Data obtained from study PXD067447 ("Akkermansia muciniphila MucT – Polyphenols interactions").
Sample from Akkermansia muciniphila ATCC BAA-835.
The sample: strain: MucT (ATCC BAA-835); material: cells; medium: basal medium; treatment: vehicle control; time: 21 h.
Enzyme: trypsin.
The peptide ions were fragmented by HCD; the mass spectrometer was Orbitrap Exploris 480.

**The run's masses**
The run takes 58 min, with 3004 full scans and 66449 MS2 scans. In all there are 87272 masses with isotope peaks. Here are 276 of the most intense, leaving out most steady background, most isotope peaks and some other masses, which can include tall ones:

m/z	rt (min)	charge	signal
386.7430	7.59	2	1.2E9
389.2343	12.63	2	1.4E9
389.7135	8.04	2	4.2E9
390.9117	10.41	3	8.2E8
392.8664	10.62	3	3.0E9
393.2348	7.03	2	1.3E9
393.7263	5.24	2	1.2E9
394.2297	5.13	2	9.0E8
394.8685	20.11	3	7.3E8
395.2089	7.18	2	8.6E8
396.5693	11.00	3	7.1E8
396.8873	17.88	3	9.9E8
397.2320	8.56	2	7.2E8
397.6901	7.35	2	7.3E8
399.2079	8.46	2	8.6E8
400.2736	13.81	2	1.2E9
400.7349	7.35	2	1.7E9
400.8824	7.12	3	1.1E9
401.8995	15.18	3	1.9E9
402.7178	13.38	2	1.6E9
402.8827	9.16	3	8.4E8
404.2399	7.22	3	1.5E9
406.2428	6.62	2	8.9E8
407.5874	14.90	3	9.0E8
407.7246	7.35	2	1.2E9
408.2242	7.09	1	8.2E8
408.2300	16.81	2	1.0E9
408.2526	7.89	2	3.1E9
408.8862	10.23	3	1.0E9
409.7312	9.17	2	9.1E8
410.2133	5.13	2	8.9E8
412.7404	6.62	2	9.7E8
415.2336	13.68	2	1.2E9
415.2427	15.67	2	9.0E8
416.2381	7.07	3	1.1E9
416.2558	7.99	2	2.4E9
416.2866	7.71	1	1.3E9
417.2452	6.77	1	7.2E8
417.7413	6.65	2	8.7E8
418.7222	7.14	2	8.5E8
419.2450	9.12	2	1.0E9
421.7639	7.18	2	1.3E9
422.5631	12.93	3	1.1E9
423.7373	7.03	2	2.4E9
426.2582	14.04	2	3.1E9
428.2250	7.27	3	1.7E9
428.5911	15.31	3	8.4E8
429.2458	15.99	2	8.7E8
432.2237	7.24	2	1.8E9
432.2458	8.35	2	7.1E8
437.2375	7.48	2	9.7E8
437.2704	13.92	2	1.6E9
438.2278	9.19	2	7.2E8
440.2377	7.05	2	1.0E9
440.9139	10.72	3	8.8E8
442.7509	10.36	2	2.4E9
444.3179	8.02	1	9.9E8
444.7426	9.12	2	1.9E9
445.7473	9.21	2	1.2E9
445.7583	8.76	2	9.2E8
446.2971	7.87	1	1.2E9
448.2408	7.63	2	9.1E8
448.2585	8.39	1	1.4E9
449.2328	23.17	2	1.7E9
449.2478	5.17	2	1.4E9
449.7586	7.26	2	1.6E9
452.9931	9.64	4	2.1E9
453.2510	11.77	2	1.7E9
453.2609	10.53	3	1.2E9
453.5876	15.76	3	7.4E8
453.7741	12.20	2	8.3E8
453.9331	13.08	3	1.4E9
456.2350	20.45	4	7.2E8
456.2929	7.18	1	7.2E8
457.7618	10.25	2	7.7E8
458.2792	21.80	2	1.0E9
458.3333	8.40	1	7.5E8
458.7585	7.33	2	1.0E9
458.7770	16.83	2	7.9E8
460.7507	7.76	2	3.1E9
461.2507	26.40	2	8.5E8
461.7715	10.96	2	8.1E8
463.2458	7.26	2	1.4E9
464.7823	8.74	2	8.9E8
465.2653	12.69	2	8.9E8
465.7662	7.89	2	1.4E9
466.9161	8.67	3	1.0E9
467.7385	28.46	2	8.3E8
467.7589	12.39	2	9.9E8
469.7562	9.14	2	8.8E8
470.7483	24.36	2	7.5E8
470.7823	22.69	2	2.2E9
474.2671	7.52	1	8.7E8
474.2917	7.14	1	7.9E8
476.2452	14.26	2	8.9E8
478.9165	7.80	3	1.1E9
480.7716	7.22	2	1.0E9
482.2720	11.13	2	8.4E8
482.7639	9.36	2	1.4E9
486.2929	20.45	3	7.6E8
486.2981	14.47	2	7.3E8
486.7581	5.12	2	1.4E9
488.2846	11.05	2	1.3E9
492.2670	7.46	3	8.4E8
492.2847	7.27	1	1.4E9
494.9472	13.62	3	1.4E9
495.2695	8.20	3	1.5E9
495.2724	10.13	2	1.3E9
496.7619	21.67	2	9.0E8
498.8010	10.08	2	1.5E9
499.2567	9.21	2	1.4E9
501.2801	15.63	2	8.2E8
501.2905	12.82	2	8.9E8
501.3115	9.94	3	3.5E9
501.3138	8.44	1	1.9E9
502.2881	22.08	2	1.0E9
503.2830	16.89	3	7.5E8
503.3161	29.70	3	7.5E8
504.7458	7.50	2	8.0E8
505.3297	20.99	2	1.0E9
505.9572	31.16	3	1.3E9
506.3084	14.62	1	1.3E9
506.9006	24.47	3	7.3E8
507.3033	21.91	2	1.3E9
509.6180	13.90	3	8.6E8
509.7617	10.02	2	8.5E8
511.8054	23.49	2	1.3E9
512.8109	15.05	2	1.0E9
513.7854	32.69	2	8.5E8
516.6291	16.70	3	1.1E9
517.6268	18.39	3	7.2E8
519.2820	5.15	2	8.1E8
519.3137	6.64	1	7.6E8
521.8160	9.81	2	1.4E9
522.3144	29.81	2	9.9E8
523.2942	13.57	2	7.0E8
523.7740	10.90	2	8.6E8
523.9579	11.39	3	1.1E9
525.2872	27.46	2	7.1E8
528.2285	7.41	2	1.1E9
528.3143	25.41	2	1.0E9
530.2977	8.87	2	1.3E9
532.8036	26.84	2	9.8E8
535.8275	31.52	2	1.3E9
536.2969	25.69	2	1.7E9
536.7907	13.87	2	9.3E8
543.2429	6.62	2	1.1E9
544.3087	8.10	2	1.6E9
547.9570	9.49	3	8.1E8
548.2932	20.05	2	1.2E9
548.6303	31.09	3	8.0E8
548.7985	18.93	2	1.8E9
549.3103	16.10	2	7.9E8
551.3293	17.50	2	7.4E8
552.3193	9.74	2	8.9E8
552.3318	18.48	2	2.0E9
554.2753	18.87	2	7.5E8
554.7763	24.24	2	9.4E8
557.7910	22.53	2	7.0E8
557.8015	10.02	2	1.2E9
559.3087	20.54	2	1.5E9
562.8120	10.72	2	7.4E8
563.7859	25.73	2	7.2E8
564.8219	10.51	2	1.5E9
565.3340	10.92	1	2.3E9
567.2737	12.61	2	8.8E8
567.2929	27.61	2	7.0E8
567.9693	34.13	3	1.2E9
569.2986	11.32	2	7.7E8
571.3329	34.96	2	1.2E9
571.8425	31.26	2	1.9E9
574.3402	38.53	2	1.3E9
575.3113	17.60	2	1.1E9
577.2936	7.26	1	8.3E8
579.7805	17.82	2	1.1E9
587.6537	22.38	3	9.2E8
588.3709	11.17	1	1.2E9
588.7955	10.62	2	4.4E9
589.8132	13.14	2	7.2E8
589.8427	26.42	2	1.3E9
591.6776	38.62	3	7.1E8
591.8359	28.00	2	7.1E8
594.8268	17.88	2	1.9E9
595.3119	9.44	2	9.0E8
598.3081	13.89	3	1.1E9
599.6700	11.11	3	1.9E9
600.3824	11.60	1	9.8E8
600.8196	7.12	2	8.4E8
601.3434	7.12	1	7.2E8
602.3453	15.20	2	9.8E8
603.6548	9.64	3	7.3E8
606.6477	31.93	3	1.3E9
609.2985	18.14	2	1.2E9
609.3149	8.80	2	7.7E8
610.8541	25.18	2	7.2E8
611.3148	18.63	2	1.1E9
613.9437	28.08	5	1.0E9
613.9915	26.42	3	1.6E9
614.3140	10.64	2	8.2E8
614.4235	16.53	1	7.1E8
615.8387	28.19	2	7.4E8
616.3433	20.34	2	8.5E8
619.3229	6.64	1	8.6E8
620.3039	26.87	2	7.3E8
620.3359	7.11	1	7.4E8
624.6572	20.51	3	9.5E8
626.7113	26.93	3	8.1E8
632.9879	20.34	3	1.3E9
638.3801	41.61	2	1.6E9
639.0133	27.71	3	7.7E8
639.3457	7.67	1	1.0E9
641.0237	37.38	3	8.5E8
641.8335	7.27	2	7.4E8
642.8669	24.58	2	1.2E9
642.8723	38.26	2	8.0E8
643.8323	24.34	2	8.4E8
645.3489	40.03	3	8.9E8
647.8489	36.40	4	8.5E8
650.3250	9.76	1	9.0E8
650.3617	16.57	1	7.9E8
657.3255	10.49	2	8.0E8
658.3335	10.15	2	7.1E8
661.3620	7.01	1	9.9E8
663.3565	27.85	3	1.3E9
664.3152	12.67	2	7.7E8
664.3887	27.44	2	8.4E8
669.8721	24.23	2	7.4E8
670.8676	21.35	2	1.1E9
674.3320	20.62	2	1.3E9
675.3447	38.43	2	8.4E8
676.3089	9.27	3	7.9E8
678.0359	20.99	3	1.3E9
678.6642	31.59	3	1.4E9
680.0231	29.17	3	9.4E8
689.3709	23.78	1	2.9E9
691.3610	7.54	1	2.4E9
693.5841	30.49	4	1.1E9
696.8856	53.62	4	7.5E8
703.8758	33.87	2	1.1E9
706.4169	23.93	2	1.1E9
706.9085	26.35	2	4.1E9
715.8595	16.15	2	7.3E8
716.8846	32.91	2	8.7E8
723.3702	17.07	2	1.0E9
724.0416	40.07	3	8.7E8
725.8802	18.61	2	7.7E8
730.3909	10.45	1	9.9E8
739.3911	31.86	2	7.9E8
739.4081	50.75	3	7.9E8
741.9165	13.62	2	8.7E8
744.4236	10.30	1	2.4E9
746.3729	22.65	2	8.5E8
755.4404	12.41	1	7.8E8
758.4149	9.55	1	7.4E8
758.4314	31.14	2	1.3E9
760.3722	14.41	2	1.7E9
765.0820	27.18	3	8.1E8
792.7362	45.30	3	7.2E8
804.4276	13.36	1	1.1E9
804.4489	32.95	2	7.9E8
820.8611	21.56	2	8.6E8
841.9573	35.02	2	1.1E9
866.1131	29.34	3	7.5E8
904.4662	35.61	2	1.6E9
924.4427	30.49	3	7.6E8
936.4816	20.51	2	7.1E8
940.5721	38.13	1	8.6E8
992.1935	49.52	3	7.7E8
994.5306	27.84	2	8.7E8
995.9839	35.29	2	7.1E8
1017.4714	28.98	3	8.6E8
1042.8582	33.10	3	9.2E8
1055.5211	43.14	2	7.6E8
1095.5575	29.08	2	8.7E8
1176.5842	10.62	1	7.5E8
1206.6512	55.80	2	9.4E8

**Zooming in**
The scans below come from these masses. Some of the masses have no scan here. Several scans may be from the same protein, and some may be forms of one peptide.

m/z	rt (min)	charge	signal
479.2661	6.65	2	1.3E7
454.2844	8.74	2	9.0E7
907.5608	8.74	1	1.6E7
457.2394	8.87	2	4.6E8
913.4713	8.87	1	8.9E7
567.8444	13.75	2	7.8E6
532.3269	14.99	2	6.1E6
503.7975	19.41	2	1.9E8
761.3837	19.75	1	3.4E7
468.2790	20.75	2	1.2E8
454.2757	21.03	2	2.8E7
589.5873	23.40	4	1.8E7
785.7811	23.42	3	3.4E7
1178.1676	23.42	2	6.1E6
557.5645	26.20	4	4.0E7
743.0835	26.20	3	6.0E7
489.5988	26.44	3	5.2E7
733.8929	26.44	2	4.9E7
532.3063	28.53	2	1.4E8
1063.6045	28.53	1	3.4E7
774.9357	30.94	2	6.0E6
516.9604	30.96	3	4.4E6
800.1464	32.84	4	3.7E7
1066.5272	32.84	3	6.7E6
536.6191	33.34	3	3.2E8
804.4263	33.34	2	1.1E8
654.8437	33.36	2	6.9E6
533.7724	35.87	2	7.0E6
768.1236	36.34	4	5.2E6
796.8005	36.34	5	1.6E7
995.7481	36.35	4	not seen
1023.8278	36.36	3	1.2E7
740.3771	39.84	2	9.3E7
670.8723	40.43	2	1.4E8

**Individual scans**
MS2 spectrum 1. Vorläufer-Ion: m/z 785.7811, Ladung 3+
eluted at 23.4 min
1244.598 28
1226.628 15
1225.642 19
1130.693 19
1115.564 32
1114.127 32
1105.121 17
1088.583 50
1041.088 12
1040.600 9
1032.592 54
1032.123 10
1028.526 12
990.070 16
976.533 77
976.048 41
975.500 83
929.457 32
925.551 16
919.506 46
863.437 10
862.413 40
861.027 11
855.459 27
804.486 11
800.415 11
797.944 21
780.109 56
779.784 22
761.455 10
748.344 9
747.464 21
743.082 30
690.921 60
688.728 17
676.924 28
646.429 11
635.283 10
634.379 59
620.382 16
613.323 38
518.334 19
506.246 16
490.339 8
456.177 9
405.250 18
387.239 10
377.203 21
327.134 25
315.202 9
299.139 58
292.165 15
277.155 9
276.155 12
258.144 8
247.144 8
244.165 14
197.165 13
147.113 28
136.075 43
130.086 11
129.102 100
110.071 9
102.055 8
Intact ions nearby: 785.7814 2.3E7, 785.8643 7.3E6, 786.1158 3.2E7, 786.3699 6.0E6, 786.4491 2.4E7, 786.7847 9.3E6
Interpreted peaks: 147.113 y1; 276.155 y2; 377.203 y3; 506.246 y4; 635.283 y5; 862.413 y7; 975.500 y8; 1088.583 y9; 1225.642 y10; 613.323 y10^2; 797.944 y14^2; 855.459 y15^2; 919.506 y16^2; 976.048 y17^2; 1032.592 y18^2; 688.728 y18^3; 1114.127 y19^2; 743.082 y19^3; 292.165 b2; 405.250 b3; 518.334 b4; 646.429 b5; 761.455 b6; 1130.693 b10; 634.379 b11^2; 690.921 b12^2; 747.464 b13^2; 804.486 b14^2; 861.027 b15^2; 925.551 b16^2; 990.070 b17^2; 1040.600 b18^2; 1105.121 b19^2; 129.102 y1-H2O; 130.086 y1-NH3; 258.144 y2-H2O; 387.239 b3-H2O; 315.202 b5-NH3^2; 490.339 a4; 779.784 parent-H2O^3; 780.109 parent-NH3^3; 277.155 internal-YL; 102.055 imm. E; 110.071 imm. H; 136.075 imm. Y
Best candidate: KYLLKDKAGIHIINLEETEK (near certain, 99%)
Protein: Small ribosomal subunit protein uS2 (rpsB, B2UPX6)
Likely also present: YYESVEQEVEAPK [z=2] - 244.165 y2; 327.134 b2; 456.177 b3; 800.415 y7; 929.457 y8; 1028.526 y9; 1115.564 y10; 1244.598 y11

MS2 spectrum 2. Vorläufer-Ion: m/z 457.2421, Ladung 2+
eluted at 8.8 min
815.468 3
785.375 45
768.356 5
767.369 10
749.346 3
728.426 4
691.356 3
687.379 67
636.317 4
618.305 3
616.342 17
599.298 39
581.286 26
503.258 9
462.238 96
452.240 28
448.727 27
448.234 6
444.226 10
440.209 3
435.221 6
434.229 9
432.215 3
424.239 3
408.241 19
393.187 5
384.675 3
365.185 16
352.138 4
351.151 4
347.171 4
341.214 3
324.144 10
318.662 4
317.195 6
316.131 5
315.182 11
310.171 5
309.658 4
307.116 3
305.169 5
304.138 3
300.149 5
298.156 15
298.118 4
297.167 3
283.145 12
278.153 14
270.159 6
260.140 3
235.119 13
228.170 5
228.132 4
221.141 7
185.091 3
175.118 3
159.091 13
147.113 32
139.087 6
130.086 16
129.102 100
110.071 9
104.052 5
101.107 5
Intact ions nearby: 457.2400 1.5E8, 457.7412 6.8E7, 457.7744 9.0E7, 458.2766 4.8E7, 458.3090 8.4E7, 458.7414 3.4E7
Interpreted peaks: 147.113 y1; 278.153 y2; 365.185 y3; 462.238 y4; 599.298 y5; 300.149 y5^2; 785.375 y6; 393.187 y6^2; 315.182 b2; 452.240 b3; 636.317 b5; 318.662 b5^2; 767.369 b6; 129.102 y1-H2O; 130.086 y1-NH3; 260.140 y2-H2O; 347.171 y3-H2O; 444.226 y4-H2O; 581.286 y5-H2O; 768.356 y6-NH3; 384.675 y6-NH3^2; 297.167 b2-H2O; 298.156 b2-NH3; 434.229 b3-H2O; 309.658 b5-H2O^2; 101.107 a1; 448.234 parent-H2O^2; 448.727 parent-NH3^2; 185.091 internal-PS; 235.119 internal-HP; 316.131 internal-PSM; 324.144 internal-WH; 104.052 imm. M; 110.071 imm. H; 159.091 imm. W
Best candidate: KWHPSMK (near certain, 99%)
Protein: Small ribosomal subunit protein uS2 (rpsB, B2UPX6)
Likely also present: VKALADAAR [z=2] - 175.118 y1; 228.170 b2; 317.195 y3; 503.258 y5; 616.342 y6; 687.379 y7; 815.468 y8

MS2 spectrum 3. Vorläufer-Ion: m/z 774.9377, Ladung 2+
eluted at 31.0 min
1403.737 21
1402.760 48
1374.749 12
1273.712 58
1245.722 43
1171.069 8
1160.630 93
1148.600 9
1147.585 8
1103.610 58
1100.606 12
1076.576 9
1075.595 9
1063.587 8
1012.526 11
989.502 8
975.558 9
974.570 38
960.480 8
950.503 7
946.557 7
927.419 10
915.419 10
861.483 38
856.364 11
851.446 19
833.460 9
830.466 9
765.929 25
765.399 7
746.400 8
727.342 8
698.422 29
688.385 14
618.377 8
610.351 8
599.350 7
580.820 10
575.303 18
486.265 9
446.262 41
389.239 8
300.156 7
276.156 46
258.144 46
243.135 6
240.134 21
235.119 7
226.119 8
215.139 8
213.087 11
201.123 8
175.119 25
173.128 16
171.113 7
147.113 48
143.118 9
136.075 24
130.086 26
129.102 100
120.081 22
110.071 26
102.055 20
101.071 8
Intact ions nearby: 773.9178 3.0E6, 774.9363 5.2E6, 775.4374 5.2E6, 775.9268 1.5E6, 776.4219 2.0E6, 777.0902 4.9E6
Interpreted peaks: 147.113 y1; 276.156 y2; 389.239 y3; 446.262 y4; 575.303 y5; 688.385 y6; 851.446 y7; 610.351 y10^2; 201.123 b2; 486.265 b4; 599.350 b5; 698.422 b6; 861.483 b7; 974.570 b8; 1103.610 b9; 1160.630 b10; 580.820 b10^2; 1273.712 b11; 1402.760 b12; 129.102 y1-H2O; 130.086 y1-NH3; 258.144 y2-H2O; 173.128 a2; 1245.722 a11; 765.929 parent-H2O^2; 143.118 internal-GI-CO; 171.113 internal-GI; 215.139 internal-IE-CO; 243.135 internal-IE; 300.156 internal-LEG; 102.055 imm. E; 136.075 imm. Y
Best candidate: SIERLVYLEGIEK (near certain, 99%)
Protein: Small ribosomal subunit protein uS2 (rpsB, B2UPX6)

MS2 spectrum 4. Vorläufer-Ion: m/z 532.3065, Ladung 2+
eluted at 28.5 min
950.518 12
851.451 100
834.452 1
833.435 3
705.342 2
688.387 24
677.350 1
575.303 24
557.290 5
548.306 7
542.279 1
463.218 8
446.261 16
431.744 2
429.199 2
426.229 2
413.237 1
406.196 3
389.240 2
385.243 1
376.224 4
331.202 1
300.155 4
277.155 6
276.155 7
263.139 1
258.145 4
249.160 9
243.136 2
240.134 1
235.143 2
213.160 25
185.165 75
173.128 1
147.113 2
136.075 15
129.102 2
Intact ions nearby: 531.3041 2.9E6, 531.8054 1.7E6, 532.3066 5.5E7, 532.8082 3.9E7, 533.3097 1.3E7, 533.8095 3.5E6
Relative to scan 3, this peptide measures about 485.26 Da lighter. The peaks in common include scan 3's y1, y2, y3, y4, y5, y6 and y7. Moved by the same mass: that scan's b6 to 213.160 (b2 here), b7 to 376.224 (b3 here).
Interpreted peaks: 147.113 y1; 276.155 y2; 389.240 y3; 446.261 y4; 575.303 y5; 688.387 y6; 851.451 y7; 426.229 y7^2; 950.518 y8; 213.160 b2; 376.224 b3; 129.102 y1-H2O; 258.145 y2-H2O; 557.290 y5-H2O; 833.435 y7-H2O; 185.165 a2; 235.143 internal-VY-CO; 243.136 internal-LE; 249.160 internal-YL-CO; 263.139 internal-VY; 277.155 internal-YL; 300.155 internal-LEG; 406.196 internal-YLE; 413.237 internal-LEGI; 429.199 internal-EGIE; 463.218 internal-YLEG; 136.075 imm. Y
Best candidate: LVYLEGIEK (near certain, 99%)
Protein: Small ribosomal subunit protein uS2 (rpsB, B2UPX6)

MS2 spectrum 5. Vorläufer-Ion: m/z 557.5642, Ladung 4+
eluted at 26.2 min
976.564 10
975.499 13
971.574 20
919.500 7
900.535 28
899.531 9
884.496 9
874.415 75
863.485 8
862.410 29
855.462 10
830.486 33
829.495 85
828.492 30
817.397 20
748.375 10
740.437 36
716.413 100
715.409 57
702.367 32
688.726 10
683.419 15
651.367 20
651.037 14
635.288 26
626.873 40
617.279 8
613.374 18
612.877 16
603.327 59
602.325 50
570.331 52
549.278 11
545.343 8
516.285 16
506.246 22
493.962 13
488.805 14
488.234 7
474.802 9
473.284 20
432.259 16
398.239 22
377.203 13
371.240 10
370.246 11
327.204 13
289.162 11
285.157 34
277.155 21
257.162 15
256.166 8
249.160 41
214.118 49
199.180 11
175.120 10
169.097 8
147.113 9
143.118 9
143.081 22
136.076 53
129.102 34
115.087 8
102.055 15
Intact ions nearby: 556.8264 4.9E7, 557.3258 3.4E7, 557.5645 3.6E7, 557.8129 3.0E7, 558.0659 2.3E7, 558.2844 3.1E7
Compared with scan 1, this peptide measures about 128.09 Da lighter. Recurring here: that scan's y3, y4, y5, y7, y8, y15^2, y16^2 and y18^3. Moved by the same mass, divided by the ion's charge: that scan's b3 to 277.155 (b2 here), b11^2 to 570.331 (b10^2 here), b12^2 to 626.873 (b11^2 here), b13^2 to 683.419 (b12^2 here), b14^2 to 740.437 (b13^2 here).
Interpreted peaks: 147.113 y1; 377.203 y3; 506.246 y4; 635.288 y5; 748.375 y6; 862.410 y7; 975.499 y8; 855.462 y15^2; 919.500 y16^2; 651.037 y17^3; 688.726 y18^3; 277.155 b2; 570.331 b10^2; 626.873 b11^2; 683.419 b12^2; 740.437 b13^2; 493.962 b13^3; 651.367 b17^3; 129.102 y1-H2O; 488.234 y4-H2O; 617.279 y5-H2O; 249.160 a2; 257.162 internal-KAG; 370.246 internal-KAGI; 102.055 imm. E; 136.076 imm. Y
Best candidate: YLLKDKAGIHIINLEETEK (near certain, 99%)
Protein: Small ribosomal subunit protein uS2 (rpsB, B2UPX6)
Likely also present: AAAALIEANIR [z=2] - 143.081 b2; 175.120 y1; 214.118 b3; 285.157 b4; 398.239 b5; 473.284 y4; 602.325 y5; 715.409 y6; 828.492 y7; 899.531 y8

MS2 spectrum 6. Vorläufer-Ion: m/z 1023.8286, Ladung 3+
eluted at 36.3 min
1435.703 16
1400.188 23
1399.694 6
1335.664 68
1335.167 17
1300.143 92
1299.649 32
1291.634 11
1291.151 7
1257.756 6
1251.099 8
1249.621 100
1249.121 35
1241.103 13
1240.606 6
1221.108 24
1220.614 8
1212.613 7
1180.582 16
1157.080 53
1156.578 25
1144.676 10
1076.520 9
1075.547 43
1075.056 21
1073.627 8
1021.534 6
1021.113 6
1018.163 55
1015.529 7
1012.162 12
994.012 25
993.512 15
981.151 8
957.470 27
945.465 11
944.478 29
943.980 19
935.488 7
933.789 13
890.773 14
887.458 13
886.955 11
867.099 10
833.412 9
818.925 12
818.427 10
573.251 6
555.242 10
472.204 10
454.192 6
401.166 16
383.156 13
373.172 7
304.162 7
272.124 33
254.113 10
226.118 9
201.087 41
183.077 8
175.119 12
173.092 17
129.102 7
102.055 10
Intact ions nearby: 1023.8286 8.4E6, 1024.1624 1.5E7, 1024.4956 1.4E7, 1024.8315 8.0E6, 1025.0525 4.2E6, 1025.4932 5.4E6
Interpreted peaks: 175.119 y1; 304.162 y5^2; 935.488 y8; 1180.582 y11; 818.427 y14^2; 886.955 y15^2; 943.980 y16^2; 993.512 y17^2; 1075.056 y18^2; 1156.578 y19^2; 1220.614 y20^2; 1249.121 y21^2; 1299.649 y22^2; 1335.167 y23^2; 1399.694 y24^2; 201.087 b2; 272.124 b3; 401.166 b4; 472.204 b5; 573.251 b6; 1240.606 y21-NH3^2; 183.077 b2-H2O; 254.113 b3-H2O; 383.156 b4-H2O; 454.192 b5-H2O; 555.242 b6-H2O; 102.055 a1; 173.092 a2; 373.172 a4; 1018.163 parent-NH3^3; 818.925 y14^2 M+1; 887.458 y15^2 M+1; 944.478 y16^2 M+1; 994.012 y17^2 M+1; 1157.080 y19^2 M+1; 1221.108 y20^2 M+1; 1241.103 y21-NH3^2 M+1; 1249.621 y21^2 M+1; 1300.143 y22^2 M+1
Best candidate: EAAEATGQYYVNHRWLGGMLTNMSTIR (near certain, 99%)
Protein: Small ribosomal subunit protein uS2 (rpsB, B2UPX6)

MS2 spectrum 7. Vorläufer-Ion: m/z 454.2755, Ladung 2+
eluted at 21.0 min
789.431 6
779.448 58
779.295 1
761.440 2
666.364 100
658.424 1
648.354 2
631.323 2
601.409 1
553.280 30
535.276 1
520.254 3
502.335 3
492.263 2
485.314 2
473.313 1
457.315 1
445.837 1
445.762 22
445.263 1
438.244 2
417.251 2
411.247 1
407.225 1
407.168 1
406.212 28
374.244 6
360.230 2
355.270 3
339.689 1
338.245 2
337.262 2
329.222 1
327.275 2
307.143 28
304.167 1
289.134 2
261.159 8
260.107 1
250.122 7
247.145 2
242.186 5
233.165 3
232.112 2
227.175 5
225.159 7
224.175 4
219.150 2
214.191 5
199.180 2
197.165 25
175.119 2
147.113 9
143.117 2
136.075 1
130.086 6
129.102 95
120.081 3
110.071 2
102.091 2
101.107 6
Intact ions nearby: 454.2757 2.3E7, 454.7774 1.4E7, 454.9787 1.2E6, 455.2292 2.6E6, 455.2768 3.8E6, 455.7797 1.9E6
Interpreted peaks: 147.113 y1; 250.122 y2; 307.143 y3; 406.212 y4; 553.280 y5; 666.364 y6; 779.448 y7; 242.186 b2; 355.270 b3; 502.335 b4; 601.409 b5; 658.424 b6; 761.440 b7; 129.102 y1-H2O; 130.086 y1-NH3; 232.112 y2-H2O; 289.134 y3-H2O; 224.175 b2-H2O; 225.159 b2-NH3; 337.262 b3-H2O; 338.245 b3-NH3; 485.314 b4-NH3; 101.107 a1; 214.191 a2; 327.275 a3; 445.762 parent-NH3^2; 199.180 internal-IL-CO; 219.150 internal-FV-CO; 227.175 internal-IL; 233.165 internal-LF-CO; 247.145 internal-FV; 260.107 internal-VGC; 261.159 internal-LF; 304.167 internal-FVG; 360.230 internal-LFV; 374.244 internal-ILF; 417.251 internal-LFVG; 473.313 internal-ILFV; 120.081 imm. F
Best candidate: KILFVGCK (near certain, 99%)
Protein: Small ribosomal subunit protein uS2 (rpsB, B2UPX6)

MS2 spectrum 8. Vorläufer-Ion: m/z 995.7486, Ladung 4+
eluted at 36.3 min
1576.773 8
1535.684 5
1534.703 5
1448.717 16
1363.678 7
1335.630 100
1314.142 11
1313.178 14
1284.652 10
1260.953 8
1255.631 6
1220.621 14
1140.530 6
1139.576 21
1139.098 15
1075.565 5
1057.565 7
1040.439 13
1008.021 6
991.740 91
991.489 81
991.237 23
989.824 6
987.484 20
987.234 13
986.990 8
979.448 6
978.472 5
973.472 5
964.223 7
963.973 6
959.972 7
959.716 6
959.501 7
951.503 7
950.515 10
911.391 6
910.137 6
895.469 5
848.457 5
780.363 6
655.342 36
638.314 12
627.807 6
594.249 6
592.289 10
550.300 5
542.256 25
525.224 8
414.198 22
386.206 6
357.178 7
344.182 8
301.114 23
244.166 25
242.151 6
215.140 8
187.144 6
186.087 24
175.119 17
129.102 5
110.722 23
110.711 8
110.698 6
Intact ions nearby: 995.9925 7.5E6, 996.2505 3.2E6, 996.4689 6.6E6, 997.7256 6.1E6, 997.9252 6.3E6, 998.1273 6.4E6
Interpreted peaks: 950.515 y8; 1008.021 y17^2; 1057.565 y18^2; 1139.098 y19^2; 1220.621 y20^2; 1284.652 y21^2; 1313.178 y22^2; 1363.678 y23^2; 1260.953 y33^3; 592.289 b11^2; 627.807 b12^2; 129.102 y1-H2O; 991.237 parent-H2O^4; 991.489 parent-NH3^4; 991.740 parent-NH3^4 M+1
Best candidate: QAQEAVREAAEATGQYYVNHRWLGGMLTNMSTIRK (very likely, 90%)
Protein: Small ribosomal subunit protein uS2 (rpsB, B2UPX6)

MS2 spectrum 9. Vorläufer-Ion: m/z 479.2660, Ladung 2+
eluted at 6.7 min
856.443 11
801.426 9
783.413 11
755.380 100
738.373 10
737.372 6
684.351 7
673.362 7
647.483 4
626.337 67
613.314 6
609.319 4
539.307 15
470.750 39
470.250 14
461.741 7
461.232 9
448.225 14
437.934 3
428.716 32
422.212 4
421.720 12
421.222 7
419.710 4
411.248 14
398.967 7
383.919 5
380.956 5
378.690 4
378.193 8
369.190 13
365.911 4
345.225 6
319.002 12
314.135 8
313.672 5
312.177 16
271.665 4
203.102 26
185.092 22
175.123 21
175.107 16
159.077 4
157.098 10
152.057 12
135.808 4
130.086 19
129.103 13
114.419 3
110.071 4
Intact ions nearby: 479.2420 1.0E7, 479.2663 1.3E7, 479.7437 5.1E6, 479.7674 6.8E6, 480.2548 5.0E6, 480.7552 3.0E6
Interpreted peaks: 345.225 y3; 673.362 y6; 801.426 y7; 613.314 b5; 684.351 b6; 783.413 b7; 470.250 parent-H2O^2; 470.750 parent-NH3^2
Best candidate: RQAQEAVR (very likely, 90%)
Protein: Small ribosomal subunit protein uS2 (rpsB, B2UPX6)

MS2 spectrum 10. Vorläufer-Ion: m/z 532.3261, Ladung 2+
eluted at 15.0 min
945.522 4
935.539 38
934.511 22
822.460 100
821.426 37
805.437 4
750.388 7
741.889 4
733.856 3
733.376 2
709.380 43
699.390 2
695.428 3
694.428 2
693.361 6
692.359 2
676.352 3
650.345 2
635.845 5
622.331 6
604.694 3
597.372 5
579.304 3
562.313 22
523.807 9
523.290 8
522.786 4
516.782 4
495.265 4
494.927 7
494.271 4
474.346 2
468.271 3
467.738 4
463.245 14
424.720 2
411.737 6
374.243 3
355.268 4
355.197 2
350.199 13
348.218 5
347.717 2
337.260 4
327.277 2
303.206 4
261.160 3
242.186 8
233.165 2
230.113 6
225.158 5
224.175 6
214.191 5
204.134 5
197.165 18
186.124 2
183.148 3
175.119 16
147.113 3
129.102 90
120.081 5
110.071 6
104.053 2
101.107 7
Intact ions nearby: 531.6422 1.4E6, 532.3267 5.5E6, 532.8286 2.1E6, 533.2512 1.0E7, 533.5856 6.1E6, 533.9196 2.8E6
Compared with scan 7, this peptide measures about 156.10 Da heavier. Shared peaks include that scan's b2 and b3. Moved by the same mass: that scan's y3 to 463.245 (y4 here), y4 to 562.313 (y5 here), y5 to 709.380 (y6 here), y6 to 822.460 (y7 here), y7 to 935.539 (y8 here).
Interpreted peaks: 175.119 y1; 463.245 y4; 562.313 y5; 709.380 y6; 355.197 y6^2; 822.460 y7; 411.737 y7^2; 935.539 y8; 468.271 y8^2; 242.186 b2; 355.268 b3; 692.359 y6-NH3; 805.437 y7-NH3; 224.175 b2-H2O; 225.158 b2-NH3; 337.260 b3-H2O; 101.107 a1; 214.191 a2; 327.277 a3; 523.807 parent-NH3^2; 233.165 internal-LF-CO; 261.160 internal-LF; 374.243 internal-ILF; 120.081 imm. F
Best candidate: KILFVGCKR (near certain, 99%)
Protein: Small ribosomal subunit protein uS2 (rpsB, B2UPX6)

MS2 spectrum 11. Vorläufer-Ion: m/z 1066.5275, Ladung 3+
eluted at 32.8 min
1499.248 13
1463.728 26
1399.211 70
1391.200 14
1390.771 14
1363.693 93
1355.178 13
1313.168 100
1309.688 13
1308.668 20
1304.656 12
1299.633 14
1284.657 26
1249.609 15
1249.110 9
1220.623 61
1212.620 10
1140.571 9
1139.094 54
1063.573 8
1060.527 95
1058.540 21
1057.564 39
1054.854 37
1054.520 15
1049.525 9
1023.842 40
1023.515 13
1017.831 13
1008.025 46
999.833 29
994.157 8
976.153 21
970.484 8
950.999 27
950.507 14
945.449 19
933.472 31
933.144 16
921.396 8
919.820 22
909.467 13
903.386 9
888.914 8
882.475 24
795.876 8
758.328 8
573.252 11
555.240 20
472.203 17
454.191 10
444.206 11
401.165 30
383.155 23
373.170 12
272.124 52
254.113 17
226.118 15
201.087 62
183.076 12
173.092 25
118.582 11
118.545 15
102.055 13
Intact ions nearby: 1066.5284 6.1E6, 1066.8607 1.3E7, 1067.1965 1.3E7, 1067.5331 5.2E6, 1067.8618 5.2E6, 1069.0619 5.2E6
Against scan 6, this peptide measures about 128.10 Da heavier. Recurring here: scan 6's b2, b3, b4, b5 and b6. Shifted by that mass, divided by the ion's charge: that scan's y11 to 1308.668 (y12 here), y14^2 to 882.475 (y15^2 here), y15^2 to 950.999 (y16^2 here), y16^2 to 1008.025 (y17^2 here), y17^2 to 1057.564 (y18^2 here).
Interpreted peaks: 950.507 y8; 1308.668 y12; 882.475 y15^2; 950.999 y16^2; 1008.025 y17^2; 1057.564 y18^2; 1139.094 y19^2; 1220.623 y20^2; 1284.657 y21^2; 1313.168 y22^2; 1363.693 y23^2; 1399.211 y24^2; 1463.728 y25^2; 976.153 y25^3; 1499.248 y26^2; 999.833 y26^3; 1023.515 y27^3; 201.087 b2; 272.124 b3; 401.165 b4; 472.203 b5; 573.252 b6; 758.328 b8; 921.396 b9; 795.876 b14^2; 888.914 b15^2; 945.449 b16^2; 933.472 y8-NH3; 1304.656 y22-NH3^2; 1355.178 y23-NH3^2; 183.076 b2-H2O; 254.113 b3-H2O; 383.155 b4-H2O; 454.191 b5-H2O; 555.240 b6-H2O; 903.386 b9-H2O; 102.055 a1; 173.092 a2; 373.170 a4; 444.206 a5; 1060.527 parent-H2O^3; 1023.842 y27^3 M+1
Best candidate: EAAEATGQYYVNHRWLGGMLTNMSTIRK (near certain, 99%)
Protein: Small ribosomal subunit protein uS2 (rpsB, B2UPX6)

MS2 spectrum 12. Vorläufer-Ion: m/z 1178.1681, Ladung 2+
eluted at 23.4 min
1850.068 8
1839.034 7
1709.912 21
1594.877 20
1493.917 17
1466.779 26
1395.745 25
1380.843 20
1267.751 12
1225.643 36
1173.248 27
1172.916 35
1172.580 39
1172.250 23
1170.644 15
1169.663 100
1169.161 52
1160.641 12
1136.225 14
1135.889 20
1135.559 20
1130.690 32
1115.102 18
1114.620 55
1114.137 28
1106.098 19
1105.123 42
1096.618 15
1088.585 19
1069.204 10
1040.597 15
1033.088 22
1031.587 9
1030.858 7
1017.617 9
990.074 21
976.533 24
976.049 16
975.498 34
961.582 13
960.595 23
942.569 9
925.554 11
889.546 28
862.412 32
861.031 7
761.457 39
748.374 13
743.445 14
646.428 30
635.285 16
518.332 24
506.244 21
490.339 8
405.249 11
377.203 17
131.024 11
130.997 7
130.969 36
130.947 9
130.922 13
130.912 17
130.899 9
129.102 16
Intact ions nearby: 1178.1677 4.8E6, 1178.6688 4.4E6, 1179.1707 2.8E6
Same neutral mass as scan 1, in a different charge state and at about the same time. Recurring here: scan 1's y4, y5, y7, y8, y9, y10, y17^2 and y19^2.
Interpreted peaks: 377.203 y3; 506.244 y4; 635.285 y5; 748.374 y6; 862.412 y7; 975.498 y8; 1088.585 y9; 1225.643 y10; 1395.745 y12; 1466.779 y13; 1594.877 y14; 1709.912 y15; 976.049 y17^2; 1114.137 y19^2; 405.249 b3; 518.332 b4; 646.428 b5; 761.457 b6; 889.546 b7; 960.595 b8; 1017.617 b9; 1130.690 b10; 1267.751 b11; 1380.843 b12; 1493.917 b13; 861.031 b15^2; 1850.068 b16; 925.554 b16^2; 990.074 b17^2; 1040.597 b18^2; 1105.123 b19^2; 129.102 y1-H2O; 743.445 b6-H2O; 942.569 b8-H2O; 1031.587 b18-H2O^2; 1096.618 b19-NH3^2; 490.339 a4; 1169.161 parent-H2O^2; 1169.663 parent-NH3^2
Best candidate: KYLLKDKAGIHIINLEETEK (near certain, 99%)
Protein: Small ribosomal subunit protein uS2 (rpsB, B2UPX6)

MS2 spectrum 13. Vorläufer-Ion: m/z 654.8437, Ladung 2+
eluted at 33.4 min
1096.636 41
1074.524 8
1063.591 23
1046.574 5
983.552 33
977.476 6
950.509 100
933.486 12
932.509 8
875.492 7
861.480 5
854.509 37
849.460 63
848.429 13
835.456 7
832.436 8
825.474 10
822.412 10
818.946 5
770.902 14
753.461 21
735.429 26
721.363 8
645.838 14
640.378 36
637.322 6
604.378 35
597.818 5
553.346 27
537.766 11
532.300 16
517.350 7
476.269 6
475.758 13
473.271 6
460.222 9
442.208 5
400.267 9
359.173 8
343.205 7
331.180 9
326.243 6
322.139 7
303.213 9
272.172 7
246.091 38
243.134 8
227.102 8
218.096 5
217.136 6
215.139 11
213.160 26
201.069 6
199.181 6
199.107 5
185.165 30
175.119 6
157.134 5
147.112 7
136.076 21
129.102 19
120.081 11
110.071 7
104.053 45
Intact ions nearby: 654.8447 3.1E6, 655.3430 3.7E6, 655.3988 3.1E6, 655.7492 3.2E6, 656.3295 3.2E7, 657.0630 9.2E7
Interpreted peaks: 147.112 y1; 303.213 y2; 517.350 y4; 604.378 y5; 849.460 y7; 950.509 y8; 475.758 y8^2; 1063.591 y9; 532.300 y9^2; 597.818 y10^2; 246.091 b3; 359.173 b4; 460.222 b5; 129.102 y1-H2O; 832.436 y7-NH3; 933.486 y8-NH3; 1046.574 y9-NH3; 442.208 b5-H2O; 218.096 a3; 331.180 a4; 645.838 parent-H2O^2; 215.139 internal-LT; 104.053 imm. M
Best candidate: GGMLTNMSTIRK (near certain, 99%)
Protein: Small ribosomal subunit protein uS2 (rpsB, B2UPX6)

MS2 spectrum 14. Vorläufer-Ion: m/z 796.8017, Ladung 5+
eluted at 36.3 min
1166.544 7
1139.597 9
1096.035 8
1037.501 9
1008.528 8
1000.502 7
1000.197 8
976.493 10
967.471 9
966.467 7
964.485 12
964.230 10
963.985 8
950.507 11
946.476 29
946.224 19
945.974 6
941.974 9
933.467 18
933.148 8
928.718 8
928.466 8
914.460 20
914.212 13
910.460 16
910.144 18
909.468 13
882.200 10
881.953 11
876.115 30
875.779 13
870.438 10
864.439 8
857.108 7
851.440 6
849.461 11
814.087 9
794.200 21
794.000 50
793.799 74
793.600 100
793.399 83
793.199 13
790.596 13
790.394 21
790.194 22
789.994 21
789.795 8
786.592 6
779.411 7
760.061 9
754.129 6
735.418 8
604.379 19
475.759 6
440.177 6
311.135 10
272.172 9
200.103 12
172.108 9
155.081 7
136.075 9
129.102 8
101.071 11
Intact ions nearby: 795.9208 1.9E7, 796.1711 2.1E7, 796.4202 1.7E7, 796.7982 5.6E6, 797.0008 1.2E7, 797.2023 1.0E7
Relative to scan 13, this peptide measures about 2671.30 Da heavier. The peaks in common include that scan's y5, y7, y8 and y8^2.
Interpreted peaks: 604.379 y5; 735.418 y6; 849.461 y7; 950.507 y8; 475.759 y8^2; 814.087 y20^3; 875.779 y22^3; 909.468 y23^3; 933.148 y24^3; 200.103 b2; 910.460 b24^3; 129.102 y1-H2O; 311.135 b3-NH3; 440.177 b4-NH3; 966.467 b9-NH3; 1037.501 b10-NH3; 1166.544 b11-NH3; 101.071 a1; 172.108 a2; 793.199 parent-H2O^5; 793.399 parent-NH3^5; 136.075 imm. Y; 793.600 parent-NH3^5 M+1; 793.799 parent-NH3^5 M+2; 794.000 parent-NH3^5 M+3; 876.115 y22^3 M+1
Best candidate: QAQEAVREAAEATGQYYVNHRWLGGMLTNMSTIRK (very likely, 90%)
Protein: Small ribosomal subunit protein uS2 (rpsB, B2UPX6)

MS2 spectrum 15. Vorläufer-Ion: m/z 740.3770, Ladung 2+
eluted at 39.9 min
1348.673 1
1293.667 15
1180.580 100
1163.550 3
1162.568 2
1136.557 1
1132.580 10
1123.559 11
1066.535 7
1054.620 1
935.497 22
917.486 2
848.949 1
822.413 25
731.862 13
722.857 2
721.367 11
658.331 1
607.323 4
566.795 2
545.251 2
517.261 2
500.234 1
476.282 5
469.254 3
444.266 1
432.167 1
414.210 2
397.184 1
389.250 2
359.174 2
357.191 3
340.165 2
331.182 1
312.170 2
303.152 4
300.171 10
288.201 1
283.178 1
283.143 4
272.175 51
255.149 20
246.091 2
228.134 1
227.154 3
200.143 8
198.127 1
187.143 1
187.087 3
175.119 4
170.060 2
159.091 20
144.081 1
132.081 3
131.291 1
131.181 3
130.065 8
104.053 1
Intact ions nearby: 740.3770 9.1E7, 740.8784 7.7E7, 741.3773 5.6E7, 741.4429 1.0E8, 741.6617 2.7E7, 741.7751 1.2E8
Relative to scan 6, the neutral mass is about 1589.72 Da lighter. The peaks in common include scan 6's y1, y8 and y11.
Interpreted peaks: 175.119 y1; 288.201 y2; 389.250 y3; 476.282 y4; 607.323 y5; 721.367 y6; 822.413 y7; 935.497 y8; 1066.535 y9; 1123.559 y10; 1180.580 y11; 1293.667 y12; 300.171 b2; 357.191 b3; 414.210 b4; 545.251 b5; 658.331 b6; 917.486 y8-H2O; 1162.568 y11-H2O; 1163.550 y11-NH3; 272.175 a2; 517.261 a5; 731.862 parent-NH3^2; 228.134 internal-LGG; 246.091 internal-NM; 359.174 internal-LGGM; 104.053 imm. M; 159.091 imm. W
Best candidate: WLGGMLTNMSTIR (near certain, 99%)
Protein: Small ribosomal subunit protein uS2 (rpsB, B2UPX6)

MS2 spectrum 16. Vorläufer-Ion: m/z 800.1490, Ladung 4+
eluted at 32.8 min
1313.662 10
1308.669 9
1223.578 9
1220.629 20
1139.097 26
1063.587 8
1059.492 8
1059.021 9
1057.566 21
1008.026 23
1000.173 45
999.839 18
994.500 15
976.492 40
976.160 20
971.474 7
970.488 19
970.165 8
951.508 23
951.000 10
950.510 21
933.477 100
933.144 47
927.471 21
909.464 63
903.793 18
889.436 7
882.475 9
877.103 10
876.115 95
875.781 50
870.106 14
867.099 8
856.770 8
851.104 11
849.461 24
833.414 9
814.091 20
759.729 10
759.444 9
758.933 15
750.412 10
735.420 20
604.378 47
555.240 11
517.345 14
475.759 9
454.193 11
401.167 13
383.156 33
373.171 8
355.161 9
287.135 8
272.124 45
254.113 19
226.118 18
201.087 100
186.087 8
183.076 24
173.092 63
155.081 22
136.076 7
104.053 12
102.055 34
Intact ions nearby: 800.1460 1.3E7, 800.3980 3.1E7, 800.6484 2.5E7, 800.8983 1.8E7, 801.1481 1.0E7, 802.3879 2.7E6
Same neutral mass as scan 11, in a different charge state and at about the same time. The peaks in common include scan 11's y15^2, y16^2, y17^2, y18^2, y19^2, y20^2, y25^3 and y26^3.
Interpreted peaks: 517.345 y4; 604.378 y5; 735.420 y6; 849.461 y7; 950.510 y8; 475.759 y8^2; 1063.587 y9; 1308.669 y12; 882.475 y15^2; 951.000 y16^2; 1008.026 y17^2; 1057.566 y18^2; 1139.097 y19^2; 759.729 y19^3; 1220.629 y20^2; 814.091 y20^3; 856.770 y21^3; 875.781 y22^3; 909.464 y23^3; 933.144 y24^3; 976.160 y25^3; 999.839 y26^3; 201.087 b2; 272.124 b3; 401.167 b4; 933.477 y8-NH3; 183.076 b2-H2O; 254.113 b3-H2O; 383.156 b4-H2O; 454.193 b5-H2O; 555.240 b6-H2O; 1059.492 b19-NH3^2; 1223.578 b22-NH3^2; 102.055 a1; 173.092 a2; 373.171 a4; 186.087 internal-GQ; 287.135 internal-TGQ; 104.053 imm. M; 136.076 imm. Y; 876.115 y22^3 M+1; 951.508 y16^2 M+1; 976.492 y25^3 M+1; 1000.173 y26^3 M+1
Best candidate: EAAEATGQYYVNHRWLGGMLTNMSTIRK (near certain, 99%)
Protein: Small ribosomal subunit protein uS2 (rpsB, B2UPX6)

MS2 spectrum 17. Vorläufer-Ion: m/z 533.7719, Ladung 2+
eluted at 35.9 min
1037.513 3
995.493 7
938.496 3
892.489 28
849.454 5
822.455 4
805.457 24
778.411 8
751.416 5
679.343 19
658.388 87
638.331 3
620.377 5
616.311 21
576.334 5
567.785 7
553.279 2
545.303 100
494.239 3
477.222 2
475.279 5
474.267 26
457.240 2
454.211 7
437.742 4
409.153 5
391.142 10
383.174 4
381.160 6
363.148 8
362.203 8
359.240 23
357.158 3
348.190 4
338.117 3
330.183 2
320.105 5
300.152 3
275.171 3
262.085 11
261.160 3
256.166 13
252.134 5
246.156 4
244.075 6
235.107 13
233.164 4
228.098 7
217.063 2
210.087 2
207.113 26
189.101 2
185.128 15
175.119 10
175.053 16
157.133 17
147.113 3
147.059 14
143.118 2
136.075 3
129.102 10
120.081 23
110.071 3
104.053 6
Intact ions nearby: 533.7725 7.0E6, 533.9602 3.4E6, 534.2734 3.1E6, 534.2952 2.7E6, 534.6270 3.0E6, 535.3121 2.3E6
Interpreted peaks: 175.119 y1; 246.156 y2; 359.240 y3; 474.267 y4; 545.303 y5; 658.388 y6; 805.457 y7; 892.489 y8; 995.493 y9; 175.053 b2; 262.085 b3; 409.153 b4; 457.240 y4-NH3; 437.742 y8-H2O^2; 244.075 b3-H2O; 391.142 b4-H2O; 147.059 a2; 381.160 a4; 207.113 internal-SF-CO; 233.164 internal-FL-CO; 235.107 internal-SF; 261.160 internal-FL; 320.105 internal-CSF-H2O; 330.183 internal-SFL-H2O; 338.117 internal-CSF; 348.190 internal-SFL; 120.081 imm. F
Best candidate: ACSFLADLAR (near certain, 99%)
Protein: Small ribosomal subunit protein uS2 (rpsB, B2UPX6)
Likely also present: ALALPPGMAVCTLSQK [z=3] - 147.113 y1; 185.128 b2; 256.166 b3; 275.171 y2; 362.203 y3; 576.334 y5; 620.377 b7; 679.343 y6; 751.416 b8; 778.411 y7; 822.455 b9; 849.454 y8; 1037.513 y10

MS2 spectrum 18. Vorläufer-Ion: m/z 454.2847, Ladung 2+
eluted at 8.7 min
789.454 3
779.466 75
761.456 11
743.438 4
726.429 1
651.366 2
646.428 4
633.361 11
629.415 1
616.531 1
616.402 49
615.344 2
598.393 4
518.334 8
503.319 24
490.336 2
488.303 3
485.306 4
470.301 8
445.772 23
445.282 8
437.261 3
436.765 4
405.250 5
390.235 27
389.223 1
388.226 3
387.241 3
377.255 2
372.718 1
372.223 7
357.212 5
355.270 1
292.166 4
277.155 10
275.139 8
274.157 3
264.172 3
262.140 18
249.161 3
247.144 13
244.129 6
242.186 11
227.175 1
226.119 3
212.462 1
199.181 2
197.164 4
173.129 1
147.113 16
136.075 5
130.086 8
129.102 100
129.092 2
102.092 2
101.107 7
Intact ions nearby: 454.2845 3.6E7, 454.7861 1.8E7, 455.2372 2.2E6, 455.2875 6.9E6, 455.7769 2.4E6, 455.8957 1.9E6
Relative to scan 1, this peptide measures about 1447.77 Da lighter. The peaks in common include that scan's b2, b3, b4, b5, b6 and y1.
Interpreted peaks: 147.113 y1; 262.140 y2; 390.235 y3; 503.319 y4; 616.402 y5; 779.466 y6; 292.166 b2; 405.250 b3; 518.334 b4; 646.428 b5; 761.456 b6; 129.102 y1-H2O; 130.086 y1-NH3; 244.129 y2-H2O; 372.223 y3-H2O; 485.306 y4-H2O; 598.393 y5-H2O; 274.157 b2-H2O; 275.139 b2-NH3; 387.241 b3-H2O; 388.226 b3-NH3; 743.438 b6-H2O; 372.718 b6-NH3^2; 101.107 a1; 264.172 a2; 377.255 a3; 490.336 a4; 445.282 parent-H2O^2; 445.772 parent-NH3^2; 199.181 internal-LL-CO; 227.175 internal-LL; 242.186 internal-LK; 249.161 internal-YL-CO; 277.155 internal-YL; 355.270 internal-LLK; 357.212 internal-LKD; 470.301 internal-LLKD; 136.075 imm. Y
Best candidate: KYLLKDK (near certain, 99%)
Protein: Small ribosomal subunit protein uS2 (rpsB, B2UPX6)

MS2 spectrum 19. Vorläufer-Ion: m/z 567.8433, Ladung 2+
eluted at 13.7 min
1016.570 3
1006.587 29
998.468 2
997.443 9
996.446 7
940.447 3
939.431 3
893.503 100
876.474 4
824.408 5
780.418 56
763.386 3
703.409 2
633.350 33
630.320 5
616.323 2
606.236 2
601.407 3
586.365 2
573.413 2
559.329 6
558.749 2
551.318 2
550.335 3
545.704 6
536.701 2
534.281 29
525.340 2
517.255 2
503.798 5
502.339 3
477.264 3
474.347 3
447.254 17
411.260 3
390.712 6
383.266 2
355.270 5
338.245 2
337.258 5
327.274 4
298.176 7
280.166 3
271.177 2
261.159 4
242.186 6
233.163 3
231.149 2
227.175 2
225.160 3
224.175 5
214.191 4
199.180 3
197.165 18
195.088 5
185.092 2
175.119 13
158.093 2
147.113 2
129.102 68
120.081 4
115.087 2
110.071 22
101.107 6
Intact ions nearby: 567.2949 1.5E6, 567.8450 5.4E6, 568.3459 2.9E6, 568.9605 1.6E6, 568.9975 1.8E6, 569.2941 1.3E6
Against scan 10, the neutral mass is about 71.03 Da heavier. Recurring here: that scan's b2, b3 and y1. Moved by the same mass, divided by the ion's charge: scan 10's y4 to 534.281, y5 to 633.350, y6 to 780.418, y6^2 to 390.712, y7 to 893.503.
Interpreted peaks: 175.119 y1; 477.264 y3; 534.281 y4; 633.350 y5; 780.418 y6; 390.712 y6^2; 893.503 y7; 447.254 y7^2; 1006.587 y8; 503.798 y8^2; 242.186 b2; 355.270 b3; 502.339 b4; 601.407 b5; 158.093 y1-NH3; 517.255 y4-NH3; 616.323 y5-NH3; 763.386 y6-NH3; 876.474 y7-NH3; 224.175 b2-H2O; 225.160 b2-NH3; 337.258 b3-H2O; 338.245 b3-NH3; 101.107 a1; 214.191 a2; 327.274 a3; 474.347 a4; 573.413 a5; 559.329 parent-NH3^2; 199.180 internal-IL-CO; 227.175 internal-IL; 233.163 internal-LF-CO; 261.159 internal-LF; 120.081 imm. F
Best candidate: KILFVGC(pam)KR (likely, 75%)
Protein: Small ribosomal subunit protein uS2 (rpsB, B2UPX6), if the peptide is right

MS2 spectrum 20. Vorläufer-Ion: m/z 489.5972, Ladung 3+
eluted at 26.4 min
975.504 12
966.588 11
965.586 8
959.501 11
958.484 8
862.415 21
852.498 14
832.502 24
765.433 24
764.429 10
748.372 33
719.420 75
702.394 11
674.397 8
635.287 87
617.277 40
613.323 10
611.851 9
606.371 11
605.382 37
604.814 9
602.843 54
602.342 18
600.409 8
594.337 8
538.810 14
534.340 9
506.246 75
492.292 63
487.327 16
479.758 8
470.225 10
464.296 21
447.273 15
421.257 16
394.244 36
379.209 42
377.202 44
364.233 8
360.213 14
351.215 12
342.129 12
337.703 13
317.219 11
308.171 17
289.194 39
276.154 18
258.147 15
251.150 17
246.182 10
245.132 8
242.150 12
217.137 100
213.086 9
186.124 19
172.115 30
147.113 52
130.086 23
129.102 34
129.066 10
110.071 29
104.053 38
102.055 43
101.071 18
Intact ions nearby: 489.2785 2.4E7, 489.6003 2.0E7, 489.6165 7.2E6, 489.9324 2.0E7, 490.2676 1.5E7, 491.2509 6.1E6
Against scan 5, the neutral mass is about 760.46 Da lighter. Shared peaks include that scan's y1, y3, y4, y5, y6, y7 and y8. Moved by the same mass, divided by the ion's charge: scan 5's b13^2 to 360.213 (b7^2 here).
Interpreted peaks: 147.113 y1; 276.154 y2; 377.202 y3; 506.246 y4; 635.287 y5; 748.372 y6; 862.415 y7; 975.504 y8; 613.323 y10^2; 129.066 b2; 242.150 b3; 379.209 b4; 492.292 b5; 605.382 b6; 719.420 b7; 360.213 b7^2; 832.502 b8; 129.102 y1-H2O; 130.086 y1-NH3; 258.147 y2-H2O; 617.277 y5-H2O; 604.814 y10-NH3^2; 702.394 b7-NH3; 101.071 a2; 351.215 a4; 464.296 a5; 251.150 internal-IH; 308.171 internal-GIH; 364.233 internal-IHI; 421.257 internal-GIHI; 102.055 imm. E; 110.071 imm. H
Best candidate: AGIHIINLEETEK (very likely, 90%)
Protein: Small ribosomal subunit protein uS2 (rpsB, B2UPX6)
Likely also present: MIQQIDHIGIAVK [z=3] - 245.132 b2; 246.182 y2; 317.219 y3; 487.327 y5; 600.409 y6; 852.498 y8

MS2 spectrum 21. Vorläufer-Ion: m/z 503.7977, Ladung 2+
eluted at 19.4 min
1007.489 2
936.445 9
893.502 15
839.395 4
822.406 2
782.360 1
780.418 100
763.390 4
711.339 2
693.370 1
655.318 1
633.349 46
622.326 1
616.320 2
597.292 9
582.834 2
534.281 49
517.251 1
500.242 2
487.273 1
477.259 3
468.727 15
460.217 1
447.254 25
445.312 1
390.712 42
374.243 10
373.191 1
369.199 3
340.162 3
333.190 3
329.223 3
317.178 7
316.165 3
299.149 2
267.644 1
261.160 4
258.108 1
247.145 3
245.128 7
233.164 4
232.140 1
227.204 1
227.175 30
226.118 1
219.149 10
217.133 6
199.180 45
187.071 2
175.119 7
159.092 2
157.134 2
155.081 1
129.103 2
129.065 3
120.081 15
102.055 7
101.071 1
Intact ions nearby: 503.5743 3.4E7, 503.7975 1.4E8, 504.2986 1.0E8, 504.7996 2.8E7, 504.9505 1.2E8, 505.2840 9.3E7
Interpreted peaks: 175.119 y1; 477.259 y3; 534.281 y4; 267.644 y4^2; 633.349 y5; 317.178 y5^2; 780.418 y6; 390.712 y6^2; 893.502 y7; 447.254 y7^2; 227.175 b2; 374.243 b3; 517.251 y4-NH3; 616.320 y5-NH3; 763.390 y6-NH3; 199.180 a2; 219.149 internal-FV-CO; 233.164 internal-LF-CO; 247.145 internal-FV; 261.160 internal-LF; 120.081 imm. F
Best candidate: ILFVGC(pam)KR (likely, 75%)
Protein: Small ribosomal subunit protein uS2 (rpsB, B2UPX6), if the peptide is right

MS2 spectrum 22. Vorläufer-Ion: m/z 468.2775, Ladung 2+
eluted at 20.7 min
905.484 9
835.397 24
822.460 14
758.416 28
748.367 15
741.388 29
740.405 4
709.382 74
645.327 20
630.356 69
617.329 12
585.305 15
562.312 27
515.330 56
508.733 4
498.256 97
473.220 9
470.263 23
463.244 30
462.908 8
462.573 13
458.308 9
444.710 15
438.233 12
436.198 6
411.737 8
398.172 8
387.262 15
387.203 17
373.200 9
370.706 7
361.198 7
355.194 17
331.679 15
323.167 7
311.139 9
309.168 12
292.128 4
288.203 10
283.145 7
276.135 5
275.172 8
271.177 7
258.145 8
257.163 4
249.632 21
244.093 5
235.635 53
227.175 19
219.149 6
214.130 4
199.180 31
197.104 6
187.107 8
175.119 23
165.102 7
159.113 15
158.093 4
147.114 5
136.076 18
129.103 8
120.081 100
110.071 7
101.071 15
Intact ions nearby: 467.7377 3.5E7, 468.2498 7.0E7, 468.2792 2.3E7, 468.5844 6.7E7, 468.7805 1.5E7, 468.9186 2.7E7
Compared with scan 10, this peptide measures about 128.10 Da lighter. Shared peaks include that scan's y1, y4, y5, y6, y6^2, y7 and y7^2. Shifted by that mass: scan 10's b3 to 227.175 (b2 here).
Interpreted peaks: 175.119 y1; 463.244 y4; 562.312 y5; 709.382 y6; 355.194 y6^2; 822.460 y7; 411.737 y7^2; 227.175 b2; 158.093 y1-NH3; 199.180 a2; 120.081 imm. F
Best candidate: ILFVGCKR (near certain, 99%)
Protein: Small ribosomal subunit protein uS2 (rpsB, B2UPX6)
Likely also present: GRFHFQDGAVLR [z=3] - 214.130 b2; 288.203 y2; 361.198 b3; 458.308 y4; 498.256 b4; 515.330 y5; 630.356 y6; 645.327 b5; 758.416 y7; 905.484 y8

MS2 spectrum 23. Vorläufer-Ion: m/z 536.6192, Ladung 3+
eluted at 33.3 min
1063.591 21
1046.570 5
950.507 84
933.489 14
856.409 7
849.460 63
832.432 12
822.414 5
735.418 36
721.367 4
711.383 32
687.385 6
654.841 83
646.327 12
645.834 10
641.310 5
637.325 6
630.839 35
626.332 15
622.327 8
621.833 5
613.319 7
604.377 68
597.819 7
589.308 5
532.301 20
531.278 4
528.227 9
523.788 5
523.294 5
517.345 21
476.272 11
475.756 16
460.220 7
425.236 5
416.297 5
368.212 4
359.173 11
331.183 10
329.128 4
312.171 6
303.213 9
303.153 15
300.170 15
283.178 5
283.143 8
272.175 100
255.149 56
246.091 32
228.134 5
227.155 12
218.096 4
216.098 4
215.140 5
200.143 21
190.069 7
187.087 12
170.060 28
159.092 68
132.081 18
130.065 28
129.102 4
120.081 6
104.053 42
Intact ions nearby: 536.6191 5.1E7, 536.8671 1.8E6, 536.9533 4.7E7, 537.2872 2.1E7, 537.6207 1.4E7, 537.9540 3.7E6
Compared with scan 15, the neutral mass is about 128.10 Da heavier. Recurring here: scan 15's b2. Shifted by that mass: scan 15's y1 to 303.213 (y2 here), y2 to 416.297 (y3 here), y3 to 517.345 (y4 here), y4 to 604.377 (y5 here), y5 to 735.418 (y6 here).
Interpreted peaks: 303.213 y2; 416.297 y3; 517.345 y4; 604.377 y5; 735.418 y6; 368.212 y6^2; 849.460 y7; 425.236 y7^2; 950.507 y8; 475.756 y8^2; 1063.591 y9; 532.301 y9^2; 597.819 y10^2; 626.332 y11^2; 654.841 y12^2; 711.383 y13^2; 300.170 b2; 129.102 y1-H2O; 832.432 y7-NH3; 933.489 y8-NH3; 1046.570 y9-NH3; 523.294 y9-H2O^2; 523.788 y9-NH3^2; 589.308 y10-NH3^2; 645.834 y12-H2O^2; 646.327 y12-NH3^2; 856.409 b8-NH3; 272.175 a2; 215.140 internal-LT; 216.098 internal-TN; 218.096 internal-NM-CO; 228.134 internal-LGG; 246.091 internal-NM; 359.173 internal-LGGM; 460.220 internal-MLTN; 104.053 imm. M; 159.092 imm. W
Best candidate: WLGGMLTNMSTIRK (near certain, 99%)
Protein: Small ribosomal subunit protein uS2 (rpsB, B2UPX6)

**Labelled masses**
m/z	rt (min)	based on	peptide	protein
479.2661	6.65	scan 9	RQAQEAVR	rpsB
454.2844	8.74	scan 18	KYLLKDK	rpsB
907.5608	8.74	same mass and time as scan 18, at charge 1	KYLLKDK	rpsB
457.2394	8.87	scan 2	KWHPSMK	rpsB
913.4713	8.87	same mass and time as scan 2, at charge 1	KWHPSMK	rpsB
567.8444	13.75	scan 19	KILFVGC(pam)KR (uncertain)	rpsB, if the peptide is right
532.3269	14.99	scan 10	KILFVGCKR	rpsB
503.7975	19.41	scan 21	ILFVGC(pam)KR (uncertain)	rpsB, if the peptide is right
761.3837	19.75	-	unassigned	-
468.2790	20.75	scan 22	ILFVGCKR	rpsB
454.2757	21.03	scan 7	KILFVGCK	rpsB
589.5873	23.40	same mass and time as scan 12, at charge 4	KYLLKDKAGIHIINLEETEK	rpsB
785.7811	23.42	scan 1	KYLLKDKAGIHIINLEETEK	rpsB
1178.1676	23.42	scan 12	KYLLKDKAGIHIINLEETEK	rpsB
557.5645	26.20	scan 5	YLLKDKAGIHIINLEETEK	rpsB
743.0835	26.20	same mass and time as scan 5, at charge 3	YLLKDKAGIHIINLEETEK	rpsB
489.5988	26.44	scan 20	AGIHIINLEETEK	rpsB
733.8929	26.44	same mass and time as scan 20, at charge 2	AGIHIINLEETEK	rpsB
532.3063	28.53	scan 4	LVYLEGIEK	rpsB
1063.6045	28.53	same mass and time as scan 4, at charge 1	LVYLEGIEK	rpsB
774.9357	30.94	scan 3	SIERLVYLEGIEK	rpsB
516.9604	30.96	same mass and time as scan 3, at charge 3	SIERLVYLEGIEK	rpsB
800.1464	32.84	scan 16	EAAEATGQYYVNHRWLGGMLTNMSTIRK	rpsB
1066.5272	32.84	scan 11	EAAEATGQYYVNHRWLGGMLTNMSTIRK	rpsB
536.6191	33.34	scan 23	WLGGMLTNMSTIRK	rpsB
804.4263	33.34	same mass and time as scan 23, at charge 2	WLGGMLTNMSTIRK	rpsB
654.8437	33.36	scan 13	GGMLTNMSTIRK	rpsB
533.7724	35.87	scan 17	ACSFLADLAR	rpsB
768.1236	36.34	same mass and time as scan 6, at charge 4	EAAEATGQYYVNHRWLGGMLTNMSTIR	rpsB
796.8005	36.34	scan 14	QAQEAVREAAEATGQYYVNHRWLGGMLTNMSTIRK	rpsB
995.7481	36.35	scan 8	QAQEAVREAAEATGQYYVNHRWLGGMLTNMSTIRK	rpsB
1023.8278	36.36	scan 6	EAAEATGQYYVNHRWLGGMLTNMSTIR	rpsB
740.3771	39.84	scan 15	WLGGMLTNMSTIR	rpsB
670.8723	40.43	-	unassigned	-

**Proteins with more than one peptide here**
- Scans 1, 2, 3, 4, 5, 6, 7, 8, 9, 10, 11, 12, 13, 14, 15, 16, 17, 18, 20, 22 and 23: 18 peptides of Small ribosomal subunit protein uS2 (rpsB, B2UPX6). These scans cover residues 22-48, 53-62 and 66-122 of its 231 residues. Scans 19 and 21 may belong here too.